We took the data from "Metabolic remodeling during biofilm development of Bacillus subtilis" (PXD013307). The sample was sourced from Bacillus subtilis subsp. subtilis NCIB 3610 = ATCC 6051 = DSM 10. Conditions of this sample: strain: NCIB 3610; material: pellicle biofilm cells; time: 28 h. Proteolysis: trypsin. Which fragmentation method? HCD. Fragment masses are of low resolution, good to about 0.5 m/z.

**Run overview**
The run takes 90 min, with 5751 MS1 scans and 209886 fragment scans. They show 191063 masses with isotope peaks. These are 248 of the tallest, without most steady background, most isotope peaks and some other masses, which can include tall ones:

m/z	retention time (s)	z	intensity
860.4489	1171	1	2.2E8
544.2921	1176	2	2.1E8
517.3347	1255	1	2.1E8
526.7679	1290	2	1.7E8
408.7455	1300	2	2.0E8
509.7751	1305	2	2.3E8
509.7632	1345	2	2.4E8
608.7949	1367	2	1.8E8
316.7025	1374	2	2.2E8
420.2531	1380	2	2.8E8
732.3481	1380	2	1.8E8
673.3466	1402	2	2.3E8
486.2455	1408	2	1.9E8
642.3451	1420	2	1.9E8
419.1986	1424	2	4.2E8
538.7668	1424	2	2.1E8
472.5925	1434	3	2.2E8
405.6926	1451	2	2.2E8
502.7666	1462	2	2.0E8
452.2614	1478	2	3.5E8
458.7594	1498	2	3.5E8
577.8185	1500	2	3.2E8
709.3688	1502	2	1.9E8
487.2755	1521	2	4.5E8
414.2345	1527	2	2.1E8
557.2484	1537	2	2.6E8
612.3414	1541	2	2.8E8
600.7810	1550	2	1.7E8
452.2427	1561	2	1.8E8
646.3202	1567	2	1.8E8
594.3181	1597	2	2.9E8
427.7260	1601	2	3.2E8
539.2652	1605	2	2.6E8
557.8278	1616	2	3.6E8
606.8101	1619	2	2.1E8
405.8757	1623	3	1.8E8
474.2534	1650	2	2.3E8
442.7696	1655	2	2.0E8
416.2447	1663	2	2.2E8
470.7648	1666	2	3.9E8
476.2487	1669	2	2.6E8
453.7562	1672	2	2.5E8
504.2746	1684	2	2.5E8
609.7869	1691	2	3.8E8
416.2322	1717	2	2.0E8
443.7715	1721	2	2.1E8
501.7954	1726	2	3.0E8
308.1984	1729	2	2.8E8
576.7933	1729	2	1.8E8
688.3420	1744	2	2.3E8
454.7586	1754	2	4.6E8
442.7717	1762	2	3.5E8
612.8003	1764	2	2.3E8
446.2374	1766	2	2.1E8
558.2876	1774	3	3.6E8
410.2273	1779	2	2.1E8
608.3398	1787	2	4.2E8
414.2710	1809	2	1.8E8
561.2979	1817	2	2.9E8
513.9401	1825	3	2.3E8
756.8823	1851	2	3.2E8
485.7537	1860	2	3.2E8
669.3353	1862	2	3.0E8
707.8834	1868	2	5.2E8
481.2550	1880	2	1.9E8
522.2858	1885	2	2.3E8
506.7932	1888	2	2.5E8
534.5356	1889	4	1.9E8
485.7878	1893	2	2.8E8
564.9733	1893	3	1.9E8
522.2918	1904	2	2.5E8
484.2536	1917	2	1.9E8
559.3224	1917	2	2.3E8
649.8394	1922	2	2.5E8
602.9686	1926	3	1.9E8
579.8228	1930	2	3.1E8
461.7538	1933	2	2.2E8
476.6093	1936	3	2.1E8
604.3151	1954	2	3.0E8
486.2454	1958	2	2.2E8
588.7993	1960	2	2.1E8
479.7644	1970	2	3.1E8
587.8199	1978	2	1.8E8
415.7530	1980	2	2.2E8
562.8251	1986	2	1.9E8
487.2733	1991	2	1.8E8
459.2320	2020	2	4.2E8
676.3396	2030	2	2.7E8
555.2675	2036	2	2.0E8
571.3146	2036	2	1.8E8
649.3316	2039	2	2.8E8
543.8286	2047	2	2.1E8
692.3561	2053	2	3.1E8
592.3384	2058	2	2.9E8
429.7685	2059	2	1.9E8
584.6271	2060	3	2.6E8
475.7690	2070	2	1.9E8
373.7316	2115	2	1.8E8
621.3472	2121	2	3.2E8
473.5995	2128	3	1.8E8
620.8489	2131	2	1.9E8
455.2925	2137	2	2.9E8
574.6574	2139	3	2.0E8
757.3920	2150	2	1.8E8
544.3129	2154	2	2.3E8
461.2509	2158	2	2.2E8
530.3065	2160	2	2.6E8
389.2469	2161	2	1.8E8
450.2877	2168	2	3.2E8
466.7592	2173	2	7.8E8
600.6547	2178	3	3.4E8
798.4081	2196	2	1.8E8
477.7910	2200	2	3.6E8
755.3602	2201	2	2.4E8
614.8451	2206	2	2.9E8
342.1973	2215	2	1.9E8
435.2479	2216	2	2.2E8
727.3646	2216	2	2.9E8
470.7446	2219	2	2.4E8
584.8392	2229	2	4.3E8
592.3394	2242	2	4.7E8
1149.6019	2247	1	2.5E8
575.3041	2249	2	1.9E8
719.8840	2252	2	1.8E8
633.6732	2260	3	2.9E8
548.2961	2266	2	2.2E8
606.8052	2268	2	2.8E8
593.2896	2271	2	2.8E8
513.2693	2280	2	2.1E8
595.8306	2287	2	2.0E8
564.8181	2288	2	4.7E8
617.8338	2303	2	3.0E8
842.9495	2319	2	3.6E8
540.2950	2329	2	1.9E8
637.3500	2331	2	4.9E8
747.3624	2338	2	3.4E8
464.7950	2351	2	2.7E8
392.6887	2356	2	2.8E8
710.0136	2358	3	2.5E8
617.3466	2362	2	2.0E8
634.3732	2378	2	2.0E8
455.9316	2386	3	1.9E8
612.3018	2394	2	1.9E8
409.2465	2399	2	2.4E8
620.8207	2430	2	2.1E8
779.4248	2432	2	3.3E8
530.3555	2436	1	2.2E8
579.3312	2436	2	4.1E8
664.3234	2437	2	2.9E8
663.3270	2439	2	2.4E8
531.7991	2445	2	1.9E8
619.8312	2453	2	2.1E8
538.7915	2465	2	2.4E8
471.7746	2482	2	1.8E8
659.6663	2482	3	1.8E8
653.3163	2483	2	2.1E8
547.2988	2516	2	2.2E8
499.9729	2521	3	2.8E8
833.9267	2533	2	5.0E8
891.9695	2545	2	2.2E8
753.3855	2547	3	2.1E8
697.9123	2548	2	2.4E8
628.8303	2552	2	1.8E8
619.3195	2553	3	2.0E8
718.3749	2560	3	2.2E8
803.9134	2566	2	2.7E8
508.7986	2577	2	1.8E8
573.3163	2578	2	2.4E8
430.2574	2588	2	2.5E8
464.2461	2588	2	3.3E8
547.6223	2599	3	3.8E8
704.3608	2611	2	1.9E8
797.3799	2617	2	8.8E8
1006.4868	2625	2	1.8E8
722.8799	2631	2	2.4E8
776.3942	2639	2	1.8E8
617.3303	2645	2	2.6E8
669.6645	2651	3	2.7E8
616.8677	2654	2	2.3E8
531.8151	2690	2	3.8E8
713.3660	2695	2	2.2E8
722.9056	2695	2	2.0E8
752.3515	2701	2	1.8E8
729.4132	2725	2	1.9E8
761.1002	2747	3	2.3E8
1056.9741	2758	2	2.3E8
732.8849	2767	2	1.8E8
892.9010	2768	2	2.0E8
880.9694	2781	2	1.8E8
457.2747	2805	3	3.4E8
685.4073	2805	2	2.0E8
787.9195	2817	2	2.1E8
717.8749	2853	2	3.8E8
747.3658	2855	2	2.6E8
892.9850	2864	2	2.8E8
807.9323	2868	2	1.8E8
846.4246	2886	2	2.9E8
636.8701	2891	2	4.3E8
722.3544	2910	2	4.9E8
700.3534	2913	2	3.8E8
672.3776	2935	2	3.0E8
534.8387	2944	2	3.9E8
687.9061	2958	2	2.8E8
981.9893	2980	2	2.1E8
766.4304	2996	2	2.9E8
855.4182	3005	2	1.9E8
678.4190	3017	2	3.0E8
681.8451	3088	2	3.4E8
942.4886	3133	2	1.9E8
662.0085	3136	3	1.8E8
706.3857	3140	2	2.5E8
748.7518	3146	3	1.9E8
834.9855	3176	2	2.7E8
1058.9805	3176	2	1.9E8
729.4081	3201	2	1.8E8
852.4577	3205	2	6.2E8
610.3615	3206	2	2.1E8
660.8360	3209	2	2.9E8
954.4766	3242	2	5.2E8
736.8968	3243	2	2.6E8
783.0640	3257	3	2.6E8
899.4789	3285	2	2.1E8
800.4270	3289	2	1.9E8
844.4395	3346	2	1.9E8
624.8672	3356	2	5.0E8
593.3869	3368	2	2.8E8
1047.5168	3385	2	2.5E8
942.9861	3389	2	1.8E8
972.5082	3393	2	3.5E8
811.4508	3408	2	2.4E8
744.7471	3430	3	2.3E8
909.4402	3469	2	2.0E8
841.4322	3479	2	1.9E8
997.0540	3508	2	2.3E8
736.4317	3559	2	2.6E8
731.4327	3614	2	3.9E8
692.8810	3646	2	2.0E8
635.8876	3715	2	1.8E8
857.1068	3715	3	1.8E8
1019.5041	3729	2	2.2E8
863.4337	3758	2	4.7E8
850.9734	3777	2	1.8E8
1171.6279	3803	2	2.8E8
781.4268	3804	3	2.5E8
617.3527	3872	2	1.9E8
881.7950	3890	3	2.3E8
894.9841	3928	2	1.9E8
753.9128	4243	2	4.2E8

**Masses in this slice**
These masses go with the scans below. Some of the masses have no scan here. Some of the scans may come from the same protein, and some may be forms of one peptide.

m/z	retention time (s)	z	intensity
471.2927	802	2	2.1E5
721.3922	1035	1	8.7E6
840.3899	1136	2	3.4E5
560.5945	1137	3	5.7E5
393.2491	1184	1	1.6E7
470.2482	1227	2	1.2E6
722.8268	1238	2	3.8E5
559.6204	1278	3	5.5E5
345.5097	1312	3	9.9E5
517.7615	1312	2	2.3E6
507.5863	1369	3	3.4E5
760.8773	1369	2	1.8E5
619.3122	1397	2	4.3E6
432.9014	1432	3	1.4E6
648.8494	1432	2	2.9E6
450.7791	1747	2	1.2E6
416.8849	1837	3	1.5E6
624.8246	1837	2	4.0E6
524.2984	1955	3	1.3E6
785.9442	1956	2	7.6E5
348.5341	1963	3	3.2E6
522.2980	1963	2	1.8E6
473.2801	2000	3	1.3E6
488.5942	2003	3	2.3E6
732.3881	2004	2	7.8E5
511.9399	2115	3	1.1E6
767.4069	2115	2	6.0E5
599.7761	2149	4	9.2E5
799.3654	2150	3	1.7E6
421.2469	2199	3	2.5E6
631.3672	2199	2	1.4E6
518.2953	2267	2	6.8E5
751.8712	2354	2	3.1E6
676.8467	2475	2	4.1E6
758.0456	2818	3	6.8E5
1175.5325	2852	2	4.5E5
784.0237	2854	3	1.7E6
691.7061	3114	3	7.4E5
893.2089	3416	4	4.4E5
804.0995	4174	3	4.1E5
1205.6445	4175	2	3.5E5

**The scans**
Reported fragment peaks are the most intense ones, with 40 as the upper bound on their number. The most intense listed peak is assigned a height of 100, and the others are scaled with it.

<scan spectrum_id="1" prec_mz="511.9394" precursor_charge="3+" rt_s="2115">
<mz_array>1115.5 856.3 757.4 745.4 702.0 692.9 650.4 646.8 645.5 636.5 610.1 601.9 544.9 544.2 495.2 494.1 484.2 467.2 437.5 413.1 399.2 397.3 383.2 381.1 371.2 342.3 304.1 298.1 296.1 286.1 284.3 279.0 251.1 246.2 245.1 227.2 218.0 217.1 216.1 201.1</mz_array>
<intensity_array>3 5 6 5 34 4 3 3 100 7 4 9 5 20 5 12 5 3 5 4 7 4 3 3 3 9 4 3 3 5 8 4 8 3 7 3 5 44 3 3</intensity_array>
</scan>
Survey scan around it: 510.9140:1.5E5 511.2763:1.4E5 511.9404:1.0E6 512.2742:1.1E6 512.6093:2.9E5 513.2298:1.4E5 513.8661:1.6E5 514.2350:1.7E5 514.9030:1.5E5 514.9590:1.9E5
Ion assignments:
y7 2+	437.5
y8 2+	494.1
y9 2+	544.2
y10 2+	601.9
y11 2+	645.5
y12 2+	702.0
b2	245.1
b2-H2O	227.2
a2	217.1
Rank 1: MLSDTIVTIRNDR
Confidence in the match: fairly high

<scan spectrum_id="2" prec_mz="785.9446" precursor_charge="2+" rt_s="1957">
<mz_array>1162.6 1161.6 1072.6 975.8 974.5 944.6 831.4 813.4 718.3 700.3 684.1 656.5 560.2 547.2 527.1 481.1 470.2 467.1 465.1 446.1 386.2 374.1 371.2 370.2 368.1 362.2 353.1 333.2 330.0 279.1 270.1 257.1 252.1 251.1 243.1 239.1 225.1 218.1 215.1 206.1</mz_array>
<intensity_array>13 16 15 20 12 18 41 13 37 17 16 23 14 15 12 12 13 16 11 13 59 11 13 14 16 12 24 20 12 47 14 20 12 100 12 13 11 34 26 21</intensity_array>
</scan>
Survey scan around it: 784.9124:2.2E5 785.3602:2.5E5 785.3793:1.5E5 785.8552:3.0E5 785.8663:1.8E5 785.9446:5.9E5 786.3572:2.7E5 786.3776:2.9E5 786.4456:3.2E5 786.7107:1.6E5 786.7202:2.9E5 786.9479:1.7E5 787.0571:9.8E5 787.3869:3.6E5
Ion assignments:
y3	362.2
y6	718.3
y7	831.4
y8	944.6
y9	1072.6
b2	243.1
y2-H2O	257.1
y6-H2O	700.3
y7-H2O	813.4
b2-H2O	225.1
b3-H2O	353.1
b4-H2O	481.1
a2	215.1
Rank 1: ELQQQIIELNSKK
Confidence in the match: high

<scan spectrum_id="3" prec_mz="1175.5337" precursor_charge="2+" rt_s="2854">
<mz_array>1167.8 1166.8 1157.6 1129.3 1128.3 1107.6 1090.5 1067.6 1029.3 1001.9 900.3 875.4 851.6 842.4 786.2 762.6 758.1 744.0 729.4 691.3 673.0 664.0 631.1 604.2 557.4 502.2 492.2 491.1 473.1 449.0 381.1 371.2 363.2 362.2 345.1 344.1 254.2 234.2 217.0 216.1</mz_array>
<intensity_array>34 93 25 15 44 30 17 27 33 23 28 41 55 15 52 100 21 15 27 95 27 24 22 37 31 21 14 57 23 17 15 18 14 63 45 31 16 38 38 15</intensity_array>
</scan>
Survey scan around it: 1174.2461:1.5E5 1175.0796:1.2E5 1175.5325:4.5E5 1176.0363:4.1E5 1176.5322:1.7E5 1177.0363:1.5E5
Ion assignments:
y2	234.2
y3	362.2
y4	491.1
y5	604.2
y6	691.3
y7	762.6
y8	875.4
y10	1107.6
y15 2+	851.6
y18 2+	1001.9
y19 2+	1067.6
b2	217.0
b4	449.0
b7	786.2
b8	900.3
b9	1029.3
b10	1128.3
b12 2+	673.0
y2-H2O	216.1
y4-H2O	473.1
y10-NH3	1090.5
y15-H2O 2+	842.4
b5-H2O	502.2
b6-H2O	631.1
a7	758.1
prec-H2O 2+	1166.8
y3 isotope	363.2
b10 isotope	1129.3
Rank 1: SEMTAEHNEVDTMIASLEQSK
Confidence in the match: high

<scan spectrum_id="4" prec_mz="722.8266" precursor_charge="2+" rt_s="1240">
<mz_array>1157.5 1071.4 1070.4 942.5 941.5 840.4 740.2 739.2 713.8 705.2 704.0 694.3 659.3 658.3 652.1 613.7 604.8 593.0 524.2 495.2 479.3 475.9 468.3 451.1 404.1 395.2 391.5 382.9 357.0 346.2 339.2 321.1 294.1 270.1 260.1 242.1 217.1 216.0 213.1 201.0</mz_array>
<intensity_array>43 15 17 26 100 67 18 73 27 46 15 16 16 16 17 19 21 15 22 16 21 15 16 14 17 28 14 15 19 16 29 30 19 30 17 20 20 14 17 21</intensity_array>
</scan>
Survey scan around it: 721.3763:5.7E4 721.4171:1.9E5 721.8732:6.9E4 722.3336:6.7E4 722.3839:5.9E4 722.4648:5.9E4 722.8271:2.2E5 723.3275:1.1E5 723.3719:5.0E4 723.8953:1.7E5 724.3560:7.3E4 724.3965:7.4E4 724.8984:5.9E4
Ion assignments:
y2	294.1
y3	395.2
y4	524.2
y7	739.2
y8	840.4
y9	941.5
y10	1070.4
y11	1157.5
y13 2+	658.3
b2	201.0
b3-H2O	270.1
b4-H2O	357.0
a3	260.1
prec-H2O 2+	713.8
y7 isotope	740.2
y9 isotope	942.5
Rank 1: EASSETTGGTETFK
Confidence in the match: high

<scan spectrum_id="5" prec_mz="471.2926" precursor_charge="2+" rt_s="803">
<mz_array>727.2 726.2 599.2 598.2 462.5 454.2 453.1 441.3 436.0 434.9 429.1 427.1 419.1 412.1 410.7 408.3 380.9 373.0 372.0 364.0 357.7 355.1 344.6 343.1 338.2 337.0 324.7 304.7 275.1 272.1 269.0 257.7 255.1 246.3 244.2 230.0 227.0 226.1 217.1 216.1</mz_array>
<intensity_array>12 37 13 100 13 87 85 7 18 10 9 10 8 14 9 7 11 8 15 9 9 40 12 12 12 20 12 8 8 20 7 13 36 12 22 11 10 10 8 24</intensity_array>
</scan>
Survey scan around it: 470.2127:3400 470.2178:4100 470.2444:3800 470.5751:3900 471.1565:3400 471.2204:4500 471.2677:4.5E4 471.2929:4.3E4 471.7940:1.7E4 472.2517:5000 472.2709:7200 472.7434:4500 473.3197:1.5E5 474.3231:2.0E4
Ion assignments:
y2	244.2
y3	372.0
y5	598.2
y6	726.2
b2	216.1
b4	441.3
y2-H2O	226.1
prec-H2O 2+	462.5
y5 isotope	599.2
y6 isotope	727.2
Rank 1: SKKPEKPK
Confidence in the match: high

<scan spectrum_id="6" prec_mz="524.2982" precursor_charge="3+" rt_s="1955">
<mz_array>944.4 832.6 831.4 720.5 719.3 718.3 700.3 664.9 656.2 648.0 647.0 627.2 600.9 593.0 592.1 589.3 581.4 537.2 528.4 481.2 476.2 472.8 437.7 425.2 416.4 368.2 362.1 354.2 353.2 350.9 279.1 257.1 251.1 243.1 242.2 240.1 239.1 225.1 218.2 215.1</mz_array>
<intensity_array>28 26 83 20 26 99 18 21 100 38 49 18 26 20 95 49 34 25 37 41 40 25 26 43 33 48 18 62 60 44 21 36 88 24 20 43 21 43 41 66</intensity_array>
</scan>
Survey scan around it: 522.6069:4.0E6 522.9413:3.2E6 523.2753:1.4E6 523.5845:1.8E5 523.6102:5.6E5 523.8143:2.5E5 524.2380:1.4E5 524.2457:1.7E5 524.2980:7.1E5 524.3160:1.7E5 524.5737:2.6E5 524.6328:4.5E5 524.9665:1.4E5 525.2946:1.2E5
The same neutral mass as scan 2, in a different charge state and at about the same time. Recurring here: scan 2's b2, y3, y6, y7 and y8.
Ion assignments:
y3	362.1
y4	476.2
y4 2+	239.1
y5	589.3
y6	718.3
y6 3+	240.1
y7	831.4
y7 2+	416.4
y8	944.4
y8 2+	472.8
y9 2+	537.2
y10 2+	600.9
y11 2+	664.9
b2	243.1
b5	627.2
y2-H2O	257.1
y6-H2O	700.3
b2-H2O	225.1
a2	215.1
b4-H2O or y12 3+	481.2
y6 isotope	719.3
y7 isotope	832.6
Rank 1: ELQQQIIELNSKK
Confidence in the match: high

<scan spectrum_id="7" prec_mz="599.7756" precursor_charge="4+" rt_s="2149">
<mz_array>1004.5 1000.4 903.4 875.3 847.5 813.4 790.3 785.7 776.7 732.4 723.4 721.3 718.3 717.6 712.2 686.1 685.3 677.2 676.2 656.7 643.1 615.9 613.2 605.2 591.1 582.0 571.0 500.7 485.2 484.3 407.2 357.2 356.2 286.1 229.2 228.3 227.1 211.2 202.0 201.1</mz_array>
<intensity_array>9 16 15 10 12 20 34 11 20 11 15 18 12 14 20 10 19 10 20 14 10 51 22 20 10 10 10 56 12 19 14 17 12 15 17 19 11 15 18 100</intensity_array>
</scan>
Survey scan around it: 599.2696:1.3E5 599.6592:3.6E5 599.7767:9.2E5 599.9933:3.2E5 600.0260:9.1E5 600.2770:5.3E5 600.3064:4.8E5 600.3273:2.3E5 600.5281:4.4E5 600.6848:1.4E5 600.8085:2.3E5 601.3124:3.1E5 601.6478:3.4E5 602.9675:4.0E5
Ion assignments:
y5	605.2
y6	676.2
y7	813.4
y7 2+	407.2
y10 2+	571.0
y13 2+	732.4
y14 2+	790.3
y15 2+	847.5
b18 2+	1004.5
a2	201.1
y18 3+ or b6-H2O	685.3
y19 3+ or y13-H2O 2+	723.4
y6 isotope	677.2
Rank 1: DINSC[Carbamidomethyl]IDDHGEVLDHASETLR
Confidence in the match: high

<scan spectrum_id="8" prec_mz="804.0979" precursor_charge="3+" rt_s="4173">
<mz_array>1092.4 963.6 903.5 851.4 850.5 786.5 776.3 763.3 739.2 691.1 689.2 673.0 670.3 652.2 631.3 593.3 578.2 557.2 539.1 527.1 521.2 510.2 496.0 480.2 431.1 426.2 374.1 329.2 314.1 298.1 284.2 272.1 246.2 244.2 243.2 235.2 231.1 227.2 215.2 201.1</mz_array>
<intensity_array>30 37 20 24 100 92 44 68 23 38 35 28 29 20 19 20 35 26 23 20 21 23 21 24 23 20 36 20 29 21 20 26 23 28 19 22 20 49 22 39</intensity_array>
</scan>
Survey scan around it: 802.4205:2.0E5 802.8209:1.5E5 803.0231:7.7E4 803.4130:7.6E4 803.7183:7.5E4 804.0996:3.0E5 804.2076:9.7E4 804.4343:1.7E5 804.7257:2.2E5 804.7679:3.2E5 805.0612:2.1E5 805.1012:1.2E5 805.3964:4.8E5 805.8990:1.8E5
Ion assignments:
y2	246.2
y4	480.2
y5	593.3
y7	763.3
y8	850.5
y9	963.6
b2	201.1
b3	314.1
b6	557.2
b7	670.3
b7-H2O	652.2
y8 isotope	851.4
Rank 1: AEIGSVLSPSEFTEISGLLYAVK
Confidence in the match: high

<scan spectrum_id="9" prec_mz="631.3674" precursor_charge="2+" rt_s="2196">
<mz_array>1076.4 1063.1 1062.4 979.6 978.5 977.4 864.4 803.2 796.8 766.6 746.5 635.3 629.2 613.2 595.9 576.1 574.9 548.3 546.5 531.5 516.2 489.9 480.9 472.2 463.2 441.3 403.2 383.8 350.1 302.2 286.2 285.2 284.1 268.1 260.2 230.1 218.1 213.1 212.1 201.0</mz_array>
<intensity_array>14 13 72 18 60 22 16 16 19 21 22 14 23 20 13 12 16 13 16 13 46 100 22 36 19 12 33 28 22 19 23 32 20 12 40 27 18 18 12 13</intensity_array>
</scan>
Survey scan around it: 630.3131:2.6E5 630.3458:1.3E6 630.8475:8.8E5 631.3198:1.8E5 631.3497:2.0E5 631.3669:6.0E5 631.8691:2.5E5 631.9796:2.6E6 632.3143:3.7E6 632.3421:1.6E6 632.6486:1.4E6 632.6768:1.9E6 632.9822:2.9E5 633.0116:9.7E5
Ion assignments:
y2	218.1
y4	403.2
y5	516.2
y6	629.2
y7	766.6
y7 2+	383.8
y8 2+	441.3
y9	978.5
y9 2+	489.9
y10 2+	546.5
y11 2+	574.9
b3	284.1
b7	746.5
y2-NH3	201.0
y8-NH3	864.4
y9 isotope	979.6
Rank 1: LGLPDHIIGQAK
Confidence in the match: high

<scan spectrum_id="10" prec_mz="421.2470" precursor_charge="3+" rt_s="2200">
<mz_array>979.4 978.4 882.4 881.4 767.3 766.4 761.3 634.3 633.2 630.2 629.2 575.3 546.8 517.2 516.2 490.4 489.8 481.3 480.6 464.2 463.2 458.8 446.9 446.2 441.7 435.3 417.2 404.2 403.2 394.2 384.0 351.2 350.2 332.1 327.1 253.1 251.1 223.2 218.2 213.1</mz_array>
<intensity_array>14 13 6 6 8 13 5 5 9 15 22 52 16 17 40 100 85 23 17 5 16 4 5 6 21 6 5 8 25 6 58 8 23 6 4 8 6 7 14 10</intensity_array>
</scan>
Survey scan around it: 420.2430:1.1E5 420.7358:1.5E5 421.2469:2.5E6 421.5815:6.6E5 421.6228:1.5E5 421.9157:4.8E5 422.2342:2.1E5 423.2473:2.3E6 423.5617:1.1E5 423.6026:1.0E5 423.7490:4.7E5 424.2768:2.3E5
The same neutral mass as scan 9, in a different charge state and at about the same time. Shared peaks include scan 9's y5, y6, y7, y7 2+, y8 2+, y9, y9 2+ and y10 2+.
Ion assignments:
y2	218.2
y4	403.2
y5	516.2
y6	629.2
y7	766.4
y7 2+	384.0
y8	881.4
y8 2+	441.7
y9	978.4
y9 2+	489.8
y10 2+	546.8
b6	633.2
b9 2+	458.8
y4 isotope	404.2
y5 isotope	517.2
y7 isotope	767.3
Rank 1: LGLPDHIIGQAK
Confidence in the match: high

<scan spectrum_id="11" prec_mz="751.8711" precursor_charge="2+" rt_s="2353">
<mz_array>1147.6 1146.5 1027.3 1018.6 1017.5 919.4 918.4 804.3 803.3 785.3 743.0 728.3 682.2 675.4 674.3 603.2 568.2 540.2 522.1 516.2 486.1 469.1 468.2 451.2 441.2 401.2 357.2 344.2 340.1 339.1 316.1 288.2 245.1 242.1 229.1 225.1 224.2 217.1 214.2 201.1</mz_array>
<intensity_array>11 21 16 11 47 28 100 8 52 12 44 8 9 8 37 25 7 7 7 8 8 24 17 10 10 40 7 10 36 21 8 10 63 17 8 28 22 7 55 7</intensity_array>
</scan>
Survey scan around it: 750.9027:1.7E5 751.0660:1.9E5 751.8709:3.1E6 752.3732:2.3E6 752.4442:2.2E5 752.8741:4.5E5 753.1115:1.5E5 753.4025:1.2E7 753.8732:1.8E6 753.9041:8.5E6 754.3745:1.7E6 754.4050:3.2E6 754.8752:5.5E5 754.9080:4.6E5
Ion assignments:
y2	288.2
y3	401.2
y4	516.2
y5	603.2
y6	674.3
y7	803.3
y8	918.4
y9	1017.5
y10	1146.5
b2	242.1
b3	357.2
b4	486.1
y7-H2O	785.3
b2-H2O	224.2
b2-NH3	225.1
b3-H2O	339.1
b3-NH3	340.1
b4-H2O	468.2
b4-NH3	469.1
b5-NH3	568.2
b6-H2O	682.2
a2	214.2
prec-H2O 2+	743.0
y6 isotope	675.4
y7 isotope	804.3
y8 isotope	919.4
y9 isotope	1018.6
y10 isotope	1147.6
Rank 1: QLDEVDEASDIIR
Confidence in the match: high

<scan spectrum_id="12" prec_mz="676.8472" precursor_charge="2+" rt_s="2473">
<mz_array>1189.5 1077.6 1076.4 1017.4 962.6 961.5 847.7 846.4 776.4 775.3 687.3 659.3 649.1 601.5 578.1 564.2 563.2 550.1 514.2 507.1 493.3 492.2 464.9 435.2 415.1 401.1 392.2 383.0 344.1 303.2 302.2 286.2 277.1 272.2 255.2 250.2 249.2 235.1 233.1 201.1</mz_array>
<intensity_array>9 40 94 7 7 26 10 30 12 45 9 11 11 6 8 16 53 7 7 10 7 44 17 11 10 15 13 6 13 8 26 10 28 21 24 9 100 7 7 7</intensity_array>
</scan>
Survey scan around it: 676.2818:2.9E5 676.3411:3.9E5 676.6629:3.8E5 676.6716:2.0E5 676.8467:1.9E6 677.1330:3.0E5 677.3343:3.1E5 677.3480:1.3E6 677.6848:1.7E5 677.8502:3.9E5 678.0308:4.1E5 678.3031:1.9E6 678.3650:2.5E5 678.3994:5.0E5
Ion assignments:
y2	272.2
y3	435.2
y4	492.2
y5	563.2
y7	775.3
y8	846.4
y9	961.5
y10	1076.4
y11	1189.5
b2	277.1
b3	392.2
b4	507.1
b5	578.1
y2-NH3	255.2
a2	249.2
a5	550.1
b6-H2O or y6-NH3	659.3
y4 isotope	493.3
y5 isotope	564.2
y7 isotope	776.4
y9 isotope	962.6
y10 isotope	1077.6
Rank 1: YLDDAVLAGYPR
Confidence in the match: high

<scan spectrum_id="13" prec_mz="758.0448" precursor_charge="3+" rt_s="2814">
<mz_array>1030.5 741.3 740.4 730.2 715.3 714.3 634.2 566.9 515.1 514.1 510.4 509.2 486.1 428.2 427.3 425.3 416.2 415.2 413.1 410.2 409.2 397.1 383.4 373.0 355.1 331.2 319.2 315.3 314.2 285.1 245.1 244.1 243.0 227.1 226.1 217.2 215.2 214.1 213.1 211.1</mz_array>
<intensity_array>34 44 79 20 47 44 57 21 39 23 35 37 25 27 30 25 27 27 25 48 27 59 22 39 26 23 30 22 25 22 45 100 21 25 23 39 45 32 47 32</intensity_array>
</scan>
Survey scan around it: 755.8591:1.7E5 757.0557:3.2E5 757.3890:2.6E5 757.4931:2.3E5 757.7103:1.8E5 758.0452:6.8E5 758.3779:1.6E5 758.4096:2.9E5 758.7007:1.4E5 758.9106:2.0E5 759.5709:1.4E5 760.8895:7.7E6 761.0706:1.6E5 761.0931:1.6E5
Ion assignments: no assignments
Rank 1: unidentified

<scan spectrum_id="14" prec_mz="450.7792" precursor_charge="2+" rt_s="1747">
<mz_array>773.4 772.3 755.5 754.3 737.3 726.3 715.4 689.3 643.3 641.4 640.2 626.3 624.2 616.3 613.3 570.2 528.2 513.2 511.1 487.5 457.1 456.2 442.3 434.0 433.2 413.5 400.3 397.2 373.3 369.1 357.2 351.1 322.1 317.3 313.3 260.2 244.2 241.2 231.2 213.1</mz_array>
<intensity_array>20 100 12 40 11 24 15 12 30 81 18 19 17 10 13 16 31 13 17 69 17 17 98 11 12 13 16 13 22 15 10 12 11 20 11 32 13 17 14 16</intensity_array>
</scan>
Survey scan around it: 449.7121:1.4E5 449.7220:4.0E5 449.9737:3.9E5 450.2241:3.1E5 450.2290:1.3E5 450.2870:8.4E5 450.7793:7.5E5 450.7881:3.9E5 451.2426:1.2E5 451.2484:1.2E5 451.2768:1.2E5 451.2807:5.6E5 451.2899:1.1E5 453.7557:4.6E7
Ion assignments:
y2	260.2
y3	373.3
y5	616.3
y6	715.4
y7	772.3
b5	528.2
b6	641.4
b7	754.3
b5-NH3	511.1
b6-NH3	624.2
b7-NH3	737.3
a6	613.3
y7 isotope	773.4
Rank 1: KGVQDLLK
Confidence in the match: high

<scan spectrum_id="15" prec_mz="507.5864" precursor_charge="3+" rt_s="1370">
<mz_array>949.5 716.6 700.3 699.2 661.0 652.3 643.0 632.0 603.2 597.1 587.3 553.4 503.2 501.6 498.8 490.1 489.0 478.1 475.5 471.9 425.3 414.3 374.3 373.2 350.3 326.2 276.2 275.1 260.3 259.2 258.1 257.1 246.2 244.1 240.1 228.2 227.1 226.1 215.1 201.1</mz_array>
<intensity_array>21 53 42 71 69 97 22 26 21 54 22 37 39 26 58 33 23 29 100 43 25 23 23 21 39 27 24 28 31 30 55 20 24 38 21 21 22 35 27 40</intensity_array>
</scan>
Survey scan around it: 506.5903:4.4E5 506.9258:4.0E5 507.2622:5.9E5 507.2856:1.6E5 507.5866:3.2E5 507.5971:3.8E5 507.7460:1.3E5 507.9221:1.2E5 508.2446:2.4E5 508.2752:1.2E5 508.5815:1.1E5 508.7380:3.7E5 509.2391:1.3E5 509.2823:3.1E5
Ion assignments:
y4	503.2
y8	949.5
y8 2+	475.5
y11 2+	661.0
b2	201.1
b10 2+	553.4
y10-H2O 2+	587.3
prec-H2O 3+	501.6
Rank 1: AEEELSETESIRK
Confidence in the match: fairly high

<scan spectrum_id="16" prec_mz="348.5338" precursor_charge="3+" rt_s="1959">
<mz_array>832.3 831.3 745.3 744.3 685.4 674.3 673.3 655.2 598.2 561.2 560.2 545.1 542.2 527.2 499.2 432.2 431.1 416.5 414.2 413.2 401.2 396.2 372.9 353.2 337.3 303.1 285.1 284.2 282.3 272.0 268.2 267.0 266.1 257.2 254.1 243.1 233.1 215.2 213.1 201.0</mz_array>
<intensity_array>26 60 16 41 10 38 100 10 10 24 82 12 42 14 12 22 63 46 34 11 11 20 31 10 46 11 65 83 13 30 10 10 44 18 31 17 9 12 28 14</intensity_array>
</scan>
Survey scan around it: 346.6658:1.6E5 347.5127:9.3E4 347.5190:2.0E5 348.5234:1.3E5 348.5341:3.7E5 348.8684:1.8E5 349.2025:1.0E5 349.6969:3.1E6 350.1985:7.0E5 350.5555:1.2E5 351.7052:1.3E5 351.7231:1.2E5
Ion assignments:
y2	284.2
y3	431.1
y4	560.2
y5	673.3
y5 2+	337.3
y6	744.3
y6 2+	372.9
y7	831.3
y7 2+	416.5
b2	213.1
y2-H2O	266.1
y3-NH3	414.2
y5-H2O	655.2
y3 isotope	432.2
y4 isotope	561.2
y5 isotope	674.3
y6 isotope	745.3
y7 isotope	832.3
Rank 1: VLSALEFHK
Confidence in the match: high

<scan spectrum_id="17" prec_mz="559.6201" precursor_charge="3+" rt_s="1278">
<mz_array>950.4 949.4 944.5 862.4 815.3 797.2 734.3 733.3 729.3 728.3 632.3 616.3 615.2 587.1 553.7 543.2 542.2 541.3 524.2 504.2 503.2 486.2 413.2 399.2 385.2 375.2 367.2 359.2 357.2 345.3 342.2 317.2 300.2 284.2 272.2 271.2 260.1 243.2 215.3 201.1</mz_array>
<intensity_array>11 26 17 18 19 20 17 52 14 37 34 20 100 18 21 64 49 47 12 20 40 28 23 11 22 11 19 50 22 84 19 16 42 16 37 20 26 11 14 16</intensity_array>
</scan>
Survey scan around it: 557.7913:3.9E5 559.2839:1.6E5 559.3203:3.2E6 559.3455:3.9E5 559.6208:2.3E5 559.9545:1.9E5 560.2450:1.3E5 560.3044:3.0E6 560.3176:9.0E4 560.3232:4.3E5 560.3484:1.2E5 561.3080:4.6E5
Compared with scan 15, this peptide measures about 156.10 Da heavier. The peaks in common include that scan's y4 and y8. Shifted by that mass: that scan's b2 to 357.2 (b3 here).
Ion assignments:
y4	503.2
y5	632.3
y6	733.3
y6 2+	367.2
y7	862.4
y8	949.4
b3	357.2
b4	486.2
b5	615.2
b6	728.3
b7	815.3
b8	944.5
y3-NH3 or b7-H2O 2+	399.2
a5 or y10-H2O 2+	587.1
prec-H2O 3+	553.7
b5 isotope	616.3
b6 isotope	729.3
y6 isotope	734.3
y8 isotope	950.4
Rank 1: RAEEELSETESIRK
Confidence in the match: high

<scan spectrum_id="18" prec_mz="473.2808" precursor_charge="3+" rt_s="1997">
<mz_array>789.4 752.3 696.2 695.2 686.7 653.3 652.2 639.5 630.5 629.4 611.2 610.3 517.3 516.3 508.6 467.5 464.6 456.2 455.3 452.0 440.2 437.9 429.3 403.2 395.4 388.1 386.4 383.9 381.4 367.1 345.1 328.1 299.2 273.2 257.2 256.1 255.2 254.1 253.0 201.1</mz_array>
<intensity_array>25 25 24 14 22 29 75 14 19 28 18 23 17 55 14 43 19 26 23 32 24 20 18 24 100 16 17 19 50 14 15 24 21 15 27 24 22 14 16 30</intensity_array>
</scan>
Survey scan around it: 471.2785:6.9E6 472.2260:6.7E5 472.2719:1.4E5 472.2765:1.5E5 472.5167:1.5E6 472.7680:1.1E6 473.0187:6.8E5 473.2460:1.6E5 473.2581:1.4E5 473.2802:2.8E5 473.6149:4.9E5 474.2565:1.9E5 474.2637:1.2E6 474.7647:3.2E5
Compared with scan 9, the neutral mass is about 156.10 Da heavier. Shared peaks include that scan's y4, y5 and y6. Shifted by that mass: scan 9's b3 to 440.2 (b4 here).
Ion assignments:
y4	403.2
y5	516.3
y6	629.4
b4	440.2
b7	789.4
b7 2+	395.4
b8 2+	452.0
b9 2+	508.6
y2-NH3	201.1
y3-H2O	328.1
a3	299.2
prec-H2O 3+	467.5
y5 isotope	517.3
Rank 1: RLGLPDHIIGQAK
Confidence in the match: fairly high

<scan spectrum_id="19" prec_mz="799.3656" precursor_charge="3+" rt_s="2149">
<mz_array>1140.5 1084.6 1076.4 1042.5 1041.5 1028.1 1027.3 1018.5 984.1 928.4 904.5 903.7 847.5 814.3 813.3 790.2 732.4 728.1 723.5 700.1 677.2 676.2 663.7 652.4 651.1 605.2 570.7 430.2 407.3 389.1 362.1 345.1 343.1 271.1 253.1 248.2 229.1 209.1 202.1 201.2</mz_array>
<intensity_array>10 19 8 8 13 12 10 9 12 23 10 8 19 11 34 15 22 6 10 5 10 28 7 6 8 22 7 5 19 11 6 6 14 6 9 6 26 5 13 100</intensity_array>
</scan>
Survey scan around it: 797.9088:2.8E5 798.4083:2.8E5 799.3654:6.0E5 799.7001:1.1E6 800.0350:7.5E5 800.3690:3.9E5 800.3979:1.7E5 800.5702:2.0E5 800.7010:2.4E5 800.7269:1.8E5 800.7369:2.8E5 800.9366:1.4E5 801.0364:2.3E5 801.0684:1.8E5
Same neutral mass as scan 7, at another charge and at about the same time. Recurring here: that scan's y5, y6, y7, y7 2+, y10 2+, y13 2+ and y15 2+.
Ion assignments:
y3	389.1
y5	605.2
y6	676.2
y7	813.3
y7 2+	407.3
y8	928.4
y9	1041.5
y10	1140.5
y10 2+	570.7
y12 2+	663.7
y13 2+	732.4
y15 2+	847.5
y16 2+	903.7
y17 2+	984.1
y18 2+	1027.3
y19 2+	1084.6
b2	229.1
b3	343.1
b4	430.2
y2-NH3	271.1
y18-H2O 2+	1018.5
a2	201.2
y19 3+ or y13-H2O 2+	723.5
y14 2+ or a7	790.2
y6 isotope	677.2
y7 isotope	814.3
y9 isotope	1042.5
Rank 1: DINSC[Carbamidomethyl]IDDHGEVLDHASETLR
Confidence in the match: high

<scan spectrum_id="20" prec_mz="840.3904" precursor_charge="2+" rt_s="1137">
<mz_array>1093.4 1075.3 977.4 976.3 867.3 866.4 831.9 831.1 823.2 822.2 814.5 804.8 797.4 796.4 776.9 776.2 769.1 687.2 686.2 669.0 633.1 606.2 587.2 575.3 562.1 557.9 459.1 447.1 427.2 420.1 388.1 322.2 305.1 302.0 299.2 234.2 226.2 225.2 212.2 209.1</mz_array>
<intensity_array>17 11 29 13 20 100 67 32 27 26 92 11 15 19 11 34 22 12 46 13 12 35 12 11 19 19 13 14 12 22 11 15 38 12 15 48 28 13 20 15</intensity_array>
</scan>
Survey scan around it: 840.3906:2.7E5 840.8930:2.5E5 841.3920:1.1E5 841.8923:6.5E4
Ion assignments:
y2	234.2
y3	305.1
y4	420.1
y6	606.2
y7	769.1
y8	866.4
y10	1093.4
y14 2+	776.2
b2	226.2
b4	427.2
b5	587.2
b6	686.2
b7	814.5
y9-NH3	977.4
b2-NH3	209.1
b3-H2O	322.2
b7-H2O	796.4
prec-H2O 2+	831.1
b6 isotope	687.2
y8 isotope	867.3
Rank 1: KPNSC[Carbamidomethyl]VQPYGEDASK
Confidence in the match: high

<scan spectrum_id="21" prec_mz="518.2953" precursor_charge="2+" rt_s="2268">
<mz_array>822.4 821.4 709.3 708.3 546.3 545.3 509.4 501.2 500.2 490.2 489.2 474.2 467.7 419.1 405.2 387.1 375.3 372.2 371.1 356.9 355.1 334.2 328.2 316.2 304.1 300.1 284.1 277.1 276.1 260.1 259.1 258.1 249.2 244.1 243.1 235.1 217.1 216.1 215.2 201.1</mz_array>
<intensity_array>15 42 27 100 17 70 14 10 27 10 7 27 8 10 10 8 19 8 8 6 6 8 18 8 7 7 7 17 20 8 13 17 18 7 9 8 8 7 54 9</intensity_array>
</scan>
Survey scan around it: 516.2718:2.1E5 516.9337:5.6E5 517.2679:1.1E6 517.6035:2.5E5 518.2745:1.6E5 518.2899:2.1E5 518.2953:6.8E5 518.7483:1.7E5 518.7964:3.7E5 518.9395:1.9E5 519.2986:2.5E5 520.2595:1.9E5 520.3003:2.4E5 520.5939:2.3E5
Ion assignments:
y2	276.1
y4	474.2
y5	545.3
y6	708.3
y6 2+	355.1
y7	821.4
b2	215.2
b3	328.2
y2-H2O	258.1
a3	300.1
prec-H2O 2+	509.4
y5 isotope	546.3
y6 isotope	709.3
y7 isotope	822.4
Rank 1: DVIYAVVTR
Confidence in the match: high

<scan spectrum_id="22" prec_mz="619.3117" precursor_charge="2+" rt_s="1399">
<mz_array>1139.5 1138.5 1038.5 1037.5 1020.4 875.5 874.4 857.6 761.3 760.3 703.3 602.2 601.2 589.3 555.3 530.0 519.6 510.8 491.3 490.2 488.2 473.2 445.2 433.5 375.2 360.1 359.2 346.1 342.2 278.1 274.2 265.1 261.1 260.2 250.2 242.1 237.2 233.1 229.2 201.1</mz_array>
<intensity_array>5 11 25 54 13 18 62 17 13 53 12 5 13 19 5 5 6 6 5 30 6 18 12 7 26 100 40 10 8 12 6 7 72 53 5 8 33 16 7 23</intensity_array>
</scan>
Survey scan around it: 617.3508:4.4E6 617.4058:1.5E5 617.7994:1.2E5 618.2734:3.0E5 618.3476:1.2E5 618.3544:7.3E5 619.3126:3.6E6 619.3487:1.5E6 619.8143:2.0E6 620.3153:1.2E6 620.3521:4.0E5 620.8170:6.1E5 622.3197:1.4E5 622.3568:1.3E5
Ion assignments:
y2	274.2
y3	375.2
y4	490.2
y5	589.3
y6	703.3
y7	760.3
y8	874.4
y9	1037.5
y10	1138.5
b2	201.1
y4-NH3	473.2
y9-NH3	1020.4
b3-H2O	346.1
y4 isotope	491.3
y7 isotope	761.3
y8 isotope	875.5
y9 isotope	1038.5
y10 isotope	1139.5
Rank 1: VTYNGNVDTVR
Confidence in the match: high

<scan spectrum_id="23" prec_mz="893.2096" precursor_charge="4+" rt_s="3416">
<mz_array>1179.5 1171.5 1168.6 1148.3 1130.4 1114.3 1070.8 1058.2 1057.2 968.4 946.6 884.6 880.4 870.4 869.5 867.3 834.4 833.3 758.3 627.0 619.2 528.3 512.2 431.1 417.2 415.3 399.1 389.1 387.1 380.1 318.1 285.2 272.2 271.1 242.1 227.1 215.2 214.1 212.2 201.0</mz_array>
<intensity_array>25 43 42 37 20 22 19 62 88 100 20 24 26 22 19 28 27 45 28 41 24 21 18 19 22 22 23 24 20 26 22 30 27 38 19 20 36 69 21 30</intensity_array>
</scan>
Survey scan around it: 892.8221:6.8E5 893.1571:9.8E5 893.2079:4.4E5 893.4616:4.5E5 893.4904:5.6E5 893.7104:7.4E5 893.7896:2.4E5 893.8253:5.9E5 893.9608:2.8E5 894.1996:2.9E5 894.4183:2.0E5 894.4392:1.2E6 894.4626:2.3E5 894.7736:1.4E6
Ion assignments:
y5	619.2
y7	833.3
y18 2+	1057.2
y20 2+	1171.5
b2	285.2
b6	758.3
b7 2+	415.3
b10	1130.4
y3-H2O	399.1
b3-H2O	380.1
y3 or y7 2+	417.2
Rank 1: HFITQMAEDGVDIPLIHQHAEQLITLSDLER
Confidence in the match: fairly high

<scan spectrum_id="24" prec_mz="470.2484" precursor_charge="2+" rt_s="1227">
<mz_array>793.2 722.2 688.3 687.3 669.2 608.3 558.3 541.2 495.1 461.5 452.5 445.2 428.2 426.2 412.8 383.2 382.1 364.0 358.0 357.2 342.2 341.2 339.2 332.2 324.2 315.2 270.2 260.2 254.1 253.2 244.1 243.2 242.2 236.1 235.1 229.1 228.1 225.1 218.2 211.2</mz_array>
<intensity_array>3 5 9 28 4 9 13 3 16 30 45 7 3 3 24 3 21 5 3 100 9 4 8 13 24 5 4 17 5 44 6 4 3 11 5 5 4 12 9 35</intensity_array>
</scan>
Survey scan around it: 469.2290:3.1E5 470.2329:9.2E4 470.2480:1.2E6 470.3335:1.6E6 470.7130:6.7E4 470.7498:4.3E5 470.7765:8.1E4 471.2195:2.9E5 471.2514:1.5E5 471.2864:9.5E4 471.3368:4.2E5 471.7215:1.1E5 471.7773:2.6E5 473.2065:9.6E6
Ion assignments:
y2	218.2
y3	332.2
y4	445.2
y5	558.3
y6	687.3
y7 2+	412.8
b2	253.2
b3	382.1
b4	495.1
b5	608.3
b6	722.2
b7	793.2
y3-NH3	315.2
y4-NH3	428.2
y5-NH3	541.2
b2-H2O	235.1
b3-H2O	364.0
a2	225.1
prec-H2O 2+	461.5
b3 isotope	383.2
y6 isotope	688.3
Rank 1: DHELINAK
Confidence in the match: high

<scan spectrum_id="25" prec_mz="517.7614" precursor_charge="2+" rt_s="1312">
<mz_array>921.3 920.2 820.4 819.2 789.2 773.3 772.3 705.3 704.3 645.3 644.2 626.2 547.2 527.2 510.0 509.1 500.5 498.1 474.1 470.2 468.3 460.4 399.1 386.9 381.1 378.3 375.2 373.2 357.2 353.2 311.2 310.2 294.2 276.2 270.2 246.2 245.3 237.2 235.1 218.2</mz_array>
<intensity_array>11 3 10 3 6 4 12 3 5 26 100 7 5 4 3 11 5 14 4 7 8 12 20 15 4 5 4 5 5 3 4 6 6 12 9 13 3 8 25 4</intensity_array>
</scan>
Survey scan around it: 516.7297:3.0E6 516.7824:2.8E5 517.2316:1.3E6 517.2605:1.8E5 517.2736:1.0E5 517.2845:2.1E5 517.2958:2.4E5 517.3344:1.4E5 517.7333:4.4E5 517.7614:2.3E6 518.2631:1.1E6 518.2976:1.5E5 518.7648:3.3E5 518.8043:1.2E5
Ion assignments:
y2	246.2
y3	375.2
y5	547.2
y6	644.2
y7	772.3
y7 2+	386.9
y8 2+	460.4
b7	789.2
y3-H2O	357.2
y6-H2O	626.2
b3-H2O	373.2
b4-H2O	470.2
b5-H2O	527.2
a2	235.1
y6 isotope	645.3
y7 isotope	773.3
Rank 1: DFKPGDEVK
Confidence in the match: high

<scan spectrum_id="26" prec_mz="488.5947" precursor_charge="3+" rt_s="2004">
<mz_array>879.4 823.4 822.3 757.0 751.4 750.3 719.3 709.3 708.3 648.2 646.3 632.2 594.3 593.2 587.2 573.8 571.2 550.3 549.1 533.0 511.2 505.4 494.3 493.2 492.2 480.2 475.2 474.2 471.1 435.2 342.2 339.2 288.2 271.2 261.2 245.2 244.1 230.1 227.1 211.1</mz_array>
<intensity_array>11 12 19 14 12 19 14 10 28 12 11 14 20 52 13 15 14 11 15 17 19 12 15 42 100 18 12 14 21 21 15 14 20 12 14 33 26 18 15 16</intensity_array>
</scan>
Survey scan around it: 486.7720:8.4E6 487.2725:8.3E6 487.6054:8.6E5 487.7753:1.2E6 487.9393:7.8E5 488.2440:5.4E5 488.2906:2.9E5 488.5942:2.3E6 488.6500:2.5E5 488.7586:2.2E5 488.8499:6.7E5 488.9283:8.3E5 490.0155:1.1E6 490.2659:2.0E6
Ion assignments:
y2	288.2
y3	435.2
y4	492.2
y5	593.2
y6	708.3
y7	822.3
y11 2+	646.3
b5	511.2
y4 isotope	493.2
y5 isotope	594.3
y6 isotope	709.3
y7 isotope	823.4
Rank 1: ATKPIMNDTGFIR
Confidence in the match: high

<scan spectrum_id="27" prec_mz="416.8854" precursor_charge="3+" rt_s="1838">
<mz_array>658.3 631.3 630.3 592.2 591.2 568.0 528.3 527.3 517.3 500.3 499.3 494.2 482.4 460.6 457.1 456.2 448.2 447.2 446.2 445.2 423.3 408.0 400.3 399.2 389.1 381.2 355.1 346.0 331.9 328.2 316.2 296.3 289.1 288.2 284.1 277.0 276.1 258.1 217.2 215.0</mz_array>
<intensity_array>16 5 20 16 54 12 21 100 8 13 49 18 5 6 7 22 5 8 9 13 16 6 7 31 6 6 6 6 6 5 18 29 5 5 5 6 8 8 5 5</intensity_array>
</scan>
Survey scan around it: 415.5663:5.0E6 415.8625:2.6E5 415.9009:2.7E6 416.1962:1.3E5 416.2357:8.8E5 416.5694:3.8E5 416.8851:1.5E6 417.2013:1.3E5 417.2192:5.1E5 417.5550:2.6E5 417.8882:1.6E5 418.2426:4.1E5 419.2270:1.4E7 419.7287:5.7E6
Ion assignments:
y2	276.1
y3	423.3
y4	494.2
y5	591.2
y5 2+	296.3
b3	399.2
b4	456.2
b5	527.3
b6	658.3
y2-H2O	258.1
b3-H2O	381.2
b3 isotope	400.3
b4 isotope	457.1
b5 isotope	528.3
y5 isotope	592.2
Rank 1: RLEGAMPAFEK
Confidence in the match: high

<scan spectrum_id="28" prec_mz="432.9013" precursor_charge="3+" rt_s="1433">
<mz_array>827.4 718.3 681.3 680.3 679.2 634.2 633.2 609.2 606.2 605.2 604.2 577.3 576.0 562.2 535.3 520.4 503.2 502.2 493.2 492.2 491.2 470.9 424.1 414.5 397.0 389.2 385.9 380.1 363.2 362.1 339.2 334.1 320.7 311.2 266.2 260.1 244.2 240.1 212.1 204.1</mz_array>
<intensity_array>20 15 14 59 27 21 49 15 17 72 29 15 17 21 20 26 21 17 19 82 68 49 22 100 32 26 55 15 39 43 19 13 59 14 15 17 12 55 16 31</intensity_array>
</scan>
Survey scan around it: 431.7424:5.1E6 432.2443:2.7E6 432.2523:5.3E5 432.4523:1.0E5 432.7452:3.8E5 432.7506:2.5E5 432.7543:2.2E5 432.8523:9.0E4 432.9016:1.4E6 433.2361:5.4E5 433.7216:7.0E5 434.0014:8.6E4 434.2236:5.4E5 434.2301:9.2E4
Ion assignments:
y2	204.1
y5	491.2
y6	562.2
y7	633.2
y8 2+	385.9
y9	827.4
y9 2+	414.5
y10 2+	470.9
y11 2+	520.4
b12 2+	576.0
b3-H2O	339.2
b7-NH3	718.3
y7 isotope	634.2
Rank 1: EQVIGHAASSLGK
Confidence in the match: high

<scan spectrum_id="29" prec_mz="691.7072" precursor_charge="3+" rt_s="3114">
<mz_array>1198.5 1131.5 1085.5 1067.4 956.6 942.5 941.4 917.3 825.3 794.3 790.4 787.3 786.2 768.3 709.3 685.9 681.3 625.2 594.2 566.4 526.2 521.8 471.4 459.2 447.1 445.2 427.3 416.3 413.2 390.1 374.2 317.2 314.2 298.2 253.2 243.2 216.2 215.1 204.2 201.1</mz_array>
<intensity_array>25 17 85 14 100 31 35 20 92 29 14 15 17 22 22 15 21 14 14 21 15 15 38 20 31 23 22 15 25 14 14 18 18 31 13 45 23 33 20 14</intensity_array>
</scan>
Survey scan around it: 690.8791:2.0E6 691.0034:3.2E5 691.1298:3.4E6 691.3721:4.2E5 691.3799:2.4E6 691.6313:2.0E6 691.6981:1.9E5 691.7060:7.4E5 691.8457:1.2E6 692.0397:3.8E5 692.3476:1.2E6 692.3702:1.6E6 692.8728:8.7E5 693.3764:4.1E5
Ion assignments: no assignments
Rank 1: no peptide assigned

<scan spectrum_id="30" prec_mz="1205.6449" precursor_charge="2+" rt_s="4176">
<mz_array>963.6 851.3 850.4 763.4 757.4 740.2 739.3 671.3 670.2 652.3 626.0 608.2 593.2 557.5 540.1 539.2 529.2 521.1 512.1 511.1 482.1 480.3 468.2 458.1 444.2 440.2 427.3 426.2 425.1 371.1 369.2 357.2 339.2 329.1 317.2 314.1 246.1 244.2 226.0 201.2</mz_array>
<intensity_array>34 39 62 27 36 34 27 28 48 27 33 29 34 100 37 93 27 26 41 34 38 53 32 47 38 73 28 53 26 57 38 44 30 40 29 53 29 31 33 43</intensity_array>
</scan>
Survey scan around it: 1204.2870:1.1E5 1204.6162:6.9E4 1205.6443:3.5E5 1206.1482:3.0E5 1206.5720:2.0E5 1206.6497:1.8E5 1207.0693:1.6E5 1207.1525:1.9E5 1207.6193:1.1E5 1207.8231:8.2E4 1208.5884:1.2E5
Same neutral mass as scan 8, in a different charge state and at about the same time. Shared peaks include that scan's b6, b7, y2, y4, y5, y7, y8 and y9.
Ion assignments:
y2	246.1
y3	317.2
y4	480.3
y5	593.2
y7	763.4
y8	850.4
y9	963.6
b2	201.2
b3	314.1
b4	371.1
b5	458.1
b6	557.5
b7	670.2
b8	757.4
b5-H2O	440.2
b6-H2O	539.2
b7-H2O	652.3
b8-H2O	739.3
a6	529.2
b6-H2O isotope	540.1
y8 isotope	851.3
Rank 1: AEIGSVLSPSEFTEISGLLYAVK
Confidence in the match: high

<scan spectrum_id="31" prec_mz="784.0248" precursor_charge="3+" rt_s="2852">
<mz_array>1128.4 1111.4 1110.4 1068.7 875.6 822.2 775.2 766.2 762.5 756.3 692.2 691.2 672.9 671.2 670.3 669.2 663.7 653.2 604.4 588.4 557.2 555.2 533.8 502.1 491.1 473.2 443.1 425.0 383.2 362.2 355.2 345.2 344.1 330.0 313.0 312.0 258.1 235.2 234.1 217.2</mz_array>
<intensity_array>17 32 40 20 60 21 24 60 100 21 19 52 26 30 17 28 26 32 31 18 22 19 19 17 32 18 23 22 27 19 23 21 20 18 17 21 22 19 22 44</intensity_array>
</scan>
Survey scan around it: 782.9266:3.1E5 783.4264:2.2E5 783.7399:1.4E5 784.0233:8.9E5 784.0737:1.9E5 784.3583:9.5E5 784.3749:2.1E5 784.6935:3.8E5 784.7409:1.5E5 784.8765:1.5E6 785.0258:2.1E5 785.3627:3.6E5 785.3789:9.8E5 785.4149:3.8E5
Same neutral mass as scan 3, in a different charge state and at about the same time. Shared peaks include that scan's b12 2+, y2, y3, y4, y5, y6, y7 and y8.
Ion assignments:
y2	234.1
y3	362.2
y4	491.1
y5	604.4
y6	691.2
y7	762.5
y8	875.6
b2	217.2
b10	1128.4
b12 2+	672.9
y3-NH3	345.2
b3-H2O	330.0
y6 isotope	692.2
Rank 1: SEMTAEHNEVDTMIASLEQSK
Confidence in the match: high

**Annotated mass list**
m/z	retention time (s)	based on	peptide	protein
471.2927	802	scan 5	SKKPEKPK	mutSB
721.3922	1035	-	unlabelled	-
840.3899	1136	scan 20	KPNSC[Carbamidomethyl]VQPYGEDASK	yokF (or a close relative)
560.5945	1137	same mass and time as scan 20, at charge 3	KPNSC[Carbamidomethyl]VQPYGEDASK	yokF (or a close relative)
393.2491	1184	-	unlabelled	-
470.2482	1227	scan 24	DHELINAK	mutSB
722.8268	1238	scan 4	EASSETTGGTETFK	yokF
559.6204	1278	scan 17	RAEEELSETESIRK	mutSB
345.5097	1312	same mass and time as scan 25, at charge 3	DFKPGDEVK	mutSB
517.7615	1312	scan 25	DFKPGDEVK	mutSB
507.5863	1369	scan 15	AEEELSETESIRK	mutSB
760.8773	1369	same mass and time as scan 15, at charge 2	AEEELSETESIRK	mutSB
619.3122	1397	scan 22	VTYNGNVDTVR	yokF
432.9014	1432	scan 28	EQVIGHAASSLGK	mutSB
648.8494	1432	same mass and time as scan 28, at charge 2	EQVIGHAASSLGK	mutSB
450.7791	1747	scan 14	KGVQDLLK	mutSB
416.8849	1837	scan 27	RLEGAMPAFEK	mutSB
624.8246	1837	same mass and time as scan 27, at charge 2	RLEGAMPAFEK	mutSB
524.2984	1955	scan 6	ELQQQIIELNSKK	mutSB
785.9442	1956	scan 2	ELQQQIIELNSKK	mutSB
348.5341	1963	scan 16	VLSALEFHK	mutSB
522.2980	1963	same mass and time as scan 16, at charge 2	VLSALEFHK	mutSB
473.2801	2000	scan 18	RLGLPDHIIGQAK	mutSB
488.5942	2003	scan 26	ATKPIMNDTGFIR	mutSB
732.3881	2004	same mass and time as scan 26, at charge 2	ATKPIMNDTGFIR	mutSB
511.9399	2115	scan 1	MLSDTIVTIRNDR	mutSB
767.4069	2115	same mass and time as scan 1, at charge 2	MLSDTIVTIRNDR	mutSB
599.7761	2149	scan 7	DINSC[Carbamidomethyl]IDDHGEVLDHASETLR	mutSB
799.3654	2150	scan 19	DINSC[Carbamidomethyl]IDDHGEVLDHASETLR	mutSB
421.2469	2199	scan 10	LGLPDHIIGQAK	mutSB
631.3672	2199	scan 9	LGLPDHIIGQAK	mutSB
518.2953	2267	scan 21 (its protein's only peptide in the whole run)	DVIYAVVTR	yqfU (rests on one peptide)
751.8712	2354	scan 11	QLDEVDEASDIIR	mutSB
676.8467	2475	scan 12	YLDDAVLAGYPR	mutSB
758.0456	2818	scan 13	unlabelled	-
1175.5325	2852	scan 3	SEMTAEHNEVDTMIASLEQSK	mutSB
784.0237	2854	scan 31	SEMTAEHNEVDTMIASLEQSK	mutSB
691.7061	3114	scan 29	unlabelled	-
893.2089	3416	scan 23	HFITQMAEDGVDIPLIHQHAEQLITLSDLER	mutSB
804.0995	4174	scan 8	AEIGSVLSPSEFTEISGLLYAVK	mutSB
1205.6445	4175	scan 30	AEIGSVLSPSEFTEISGLLYAVK	mutSB

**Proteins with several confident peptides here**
- Scans 1, 2, 3, 5, 6, 7, 8, 9, 10, 11, 12, 14, 15, 16, 17, 18, 19, 23, 24, 25, 26, 27, 28, 30 and 31: 20 peptides of Putative endonuclease MutS2 (mutSB, P94545). These scans cover residues 5-13, 16-28, 46-58, 78-100, 104-155, 184-196, 291-303, 497-530, 532-545, 553-565, 606-613, 615-633, 638-646, 727-738 and 752-759 of its 785 residues.
- Scans 4, 20 and 22: 3 peptides of SPbeta prophage-derived endonuclease YokF (yokF, O32001). These scans cover residues 83-93, 104-118 and 248-261 of its 296 residues. 1 of the peptides could also come from a close relative.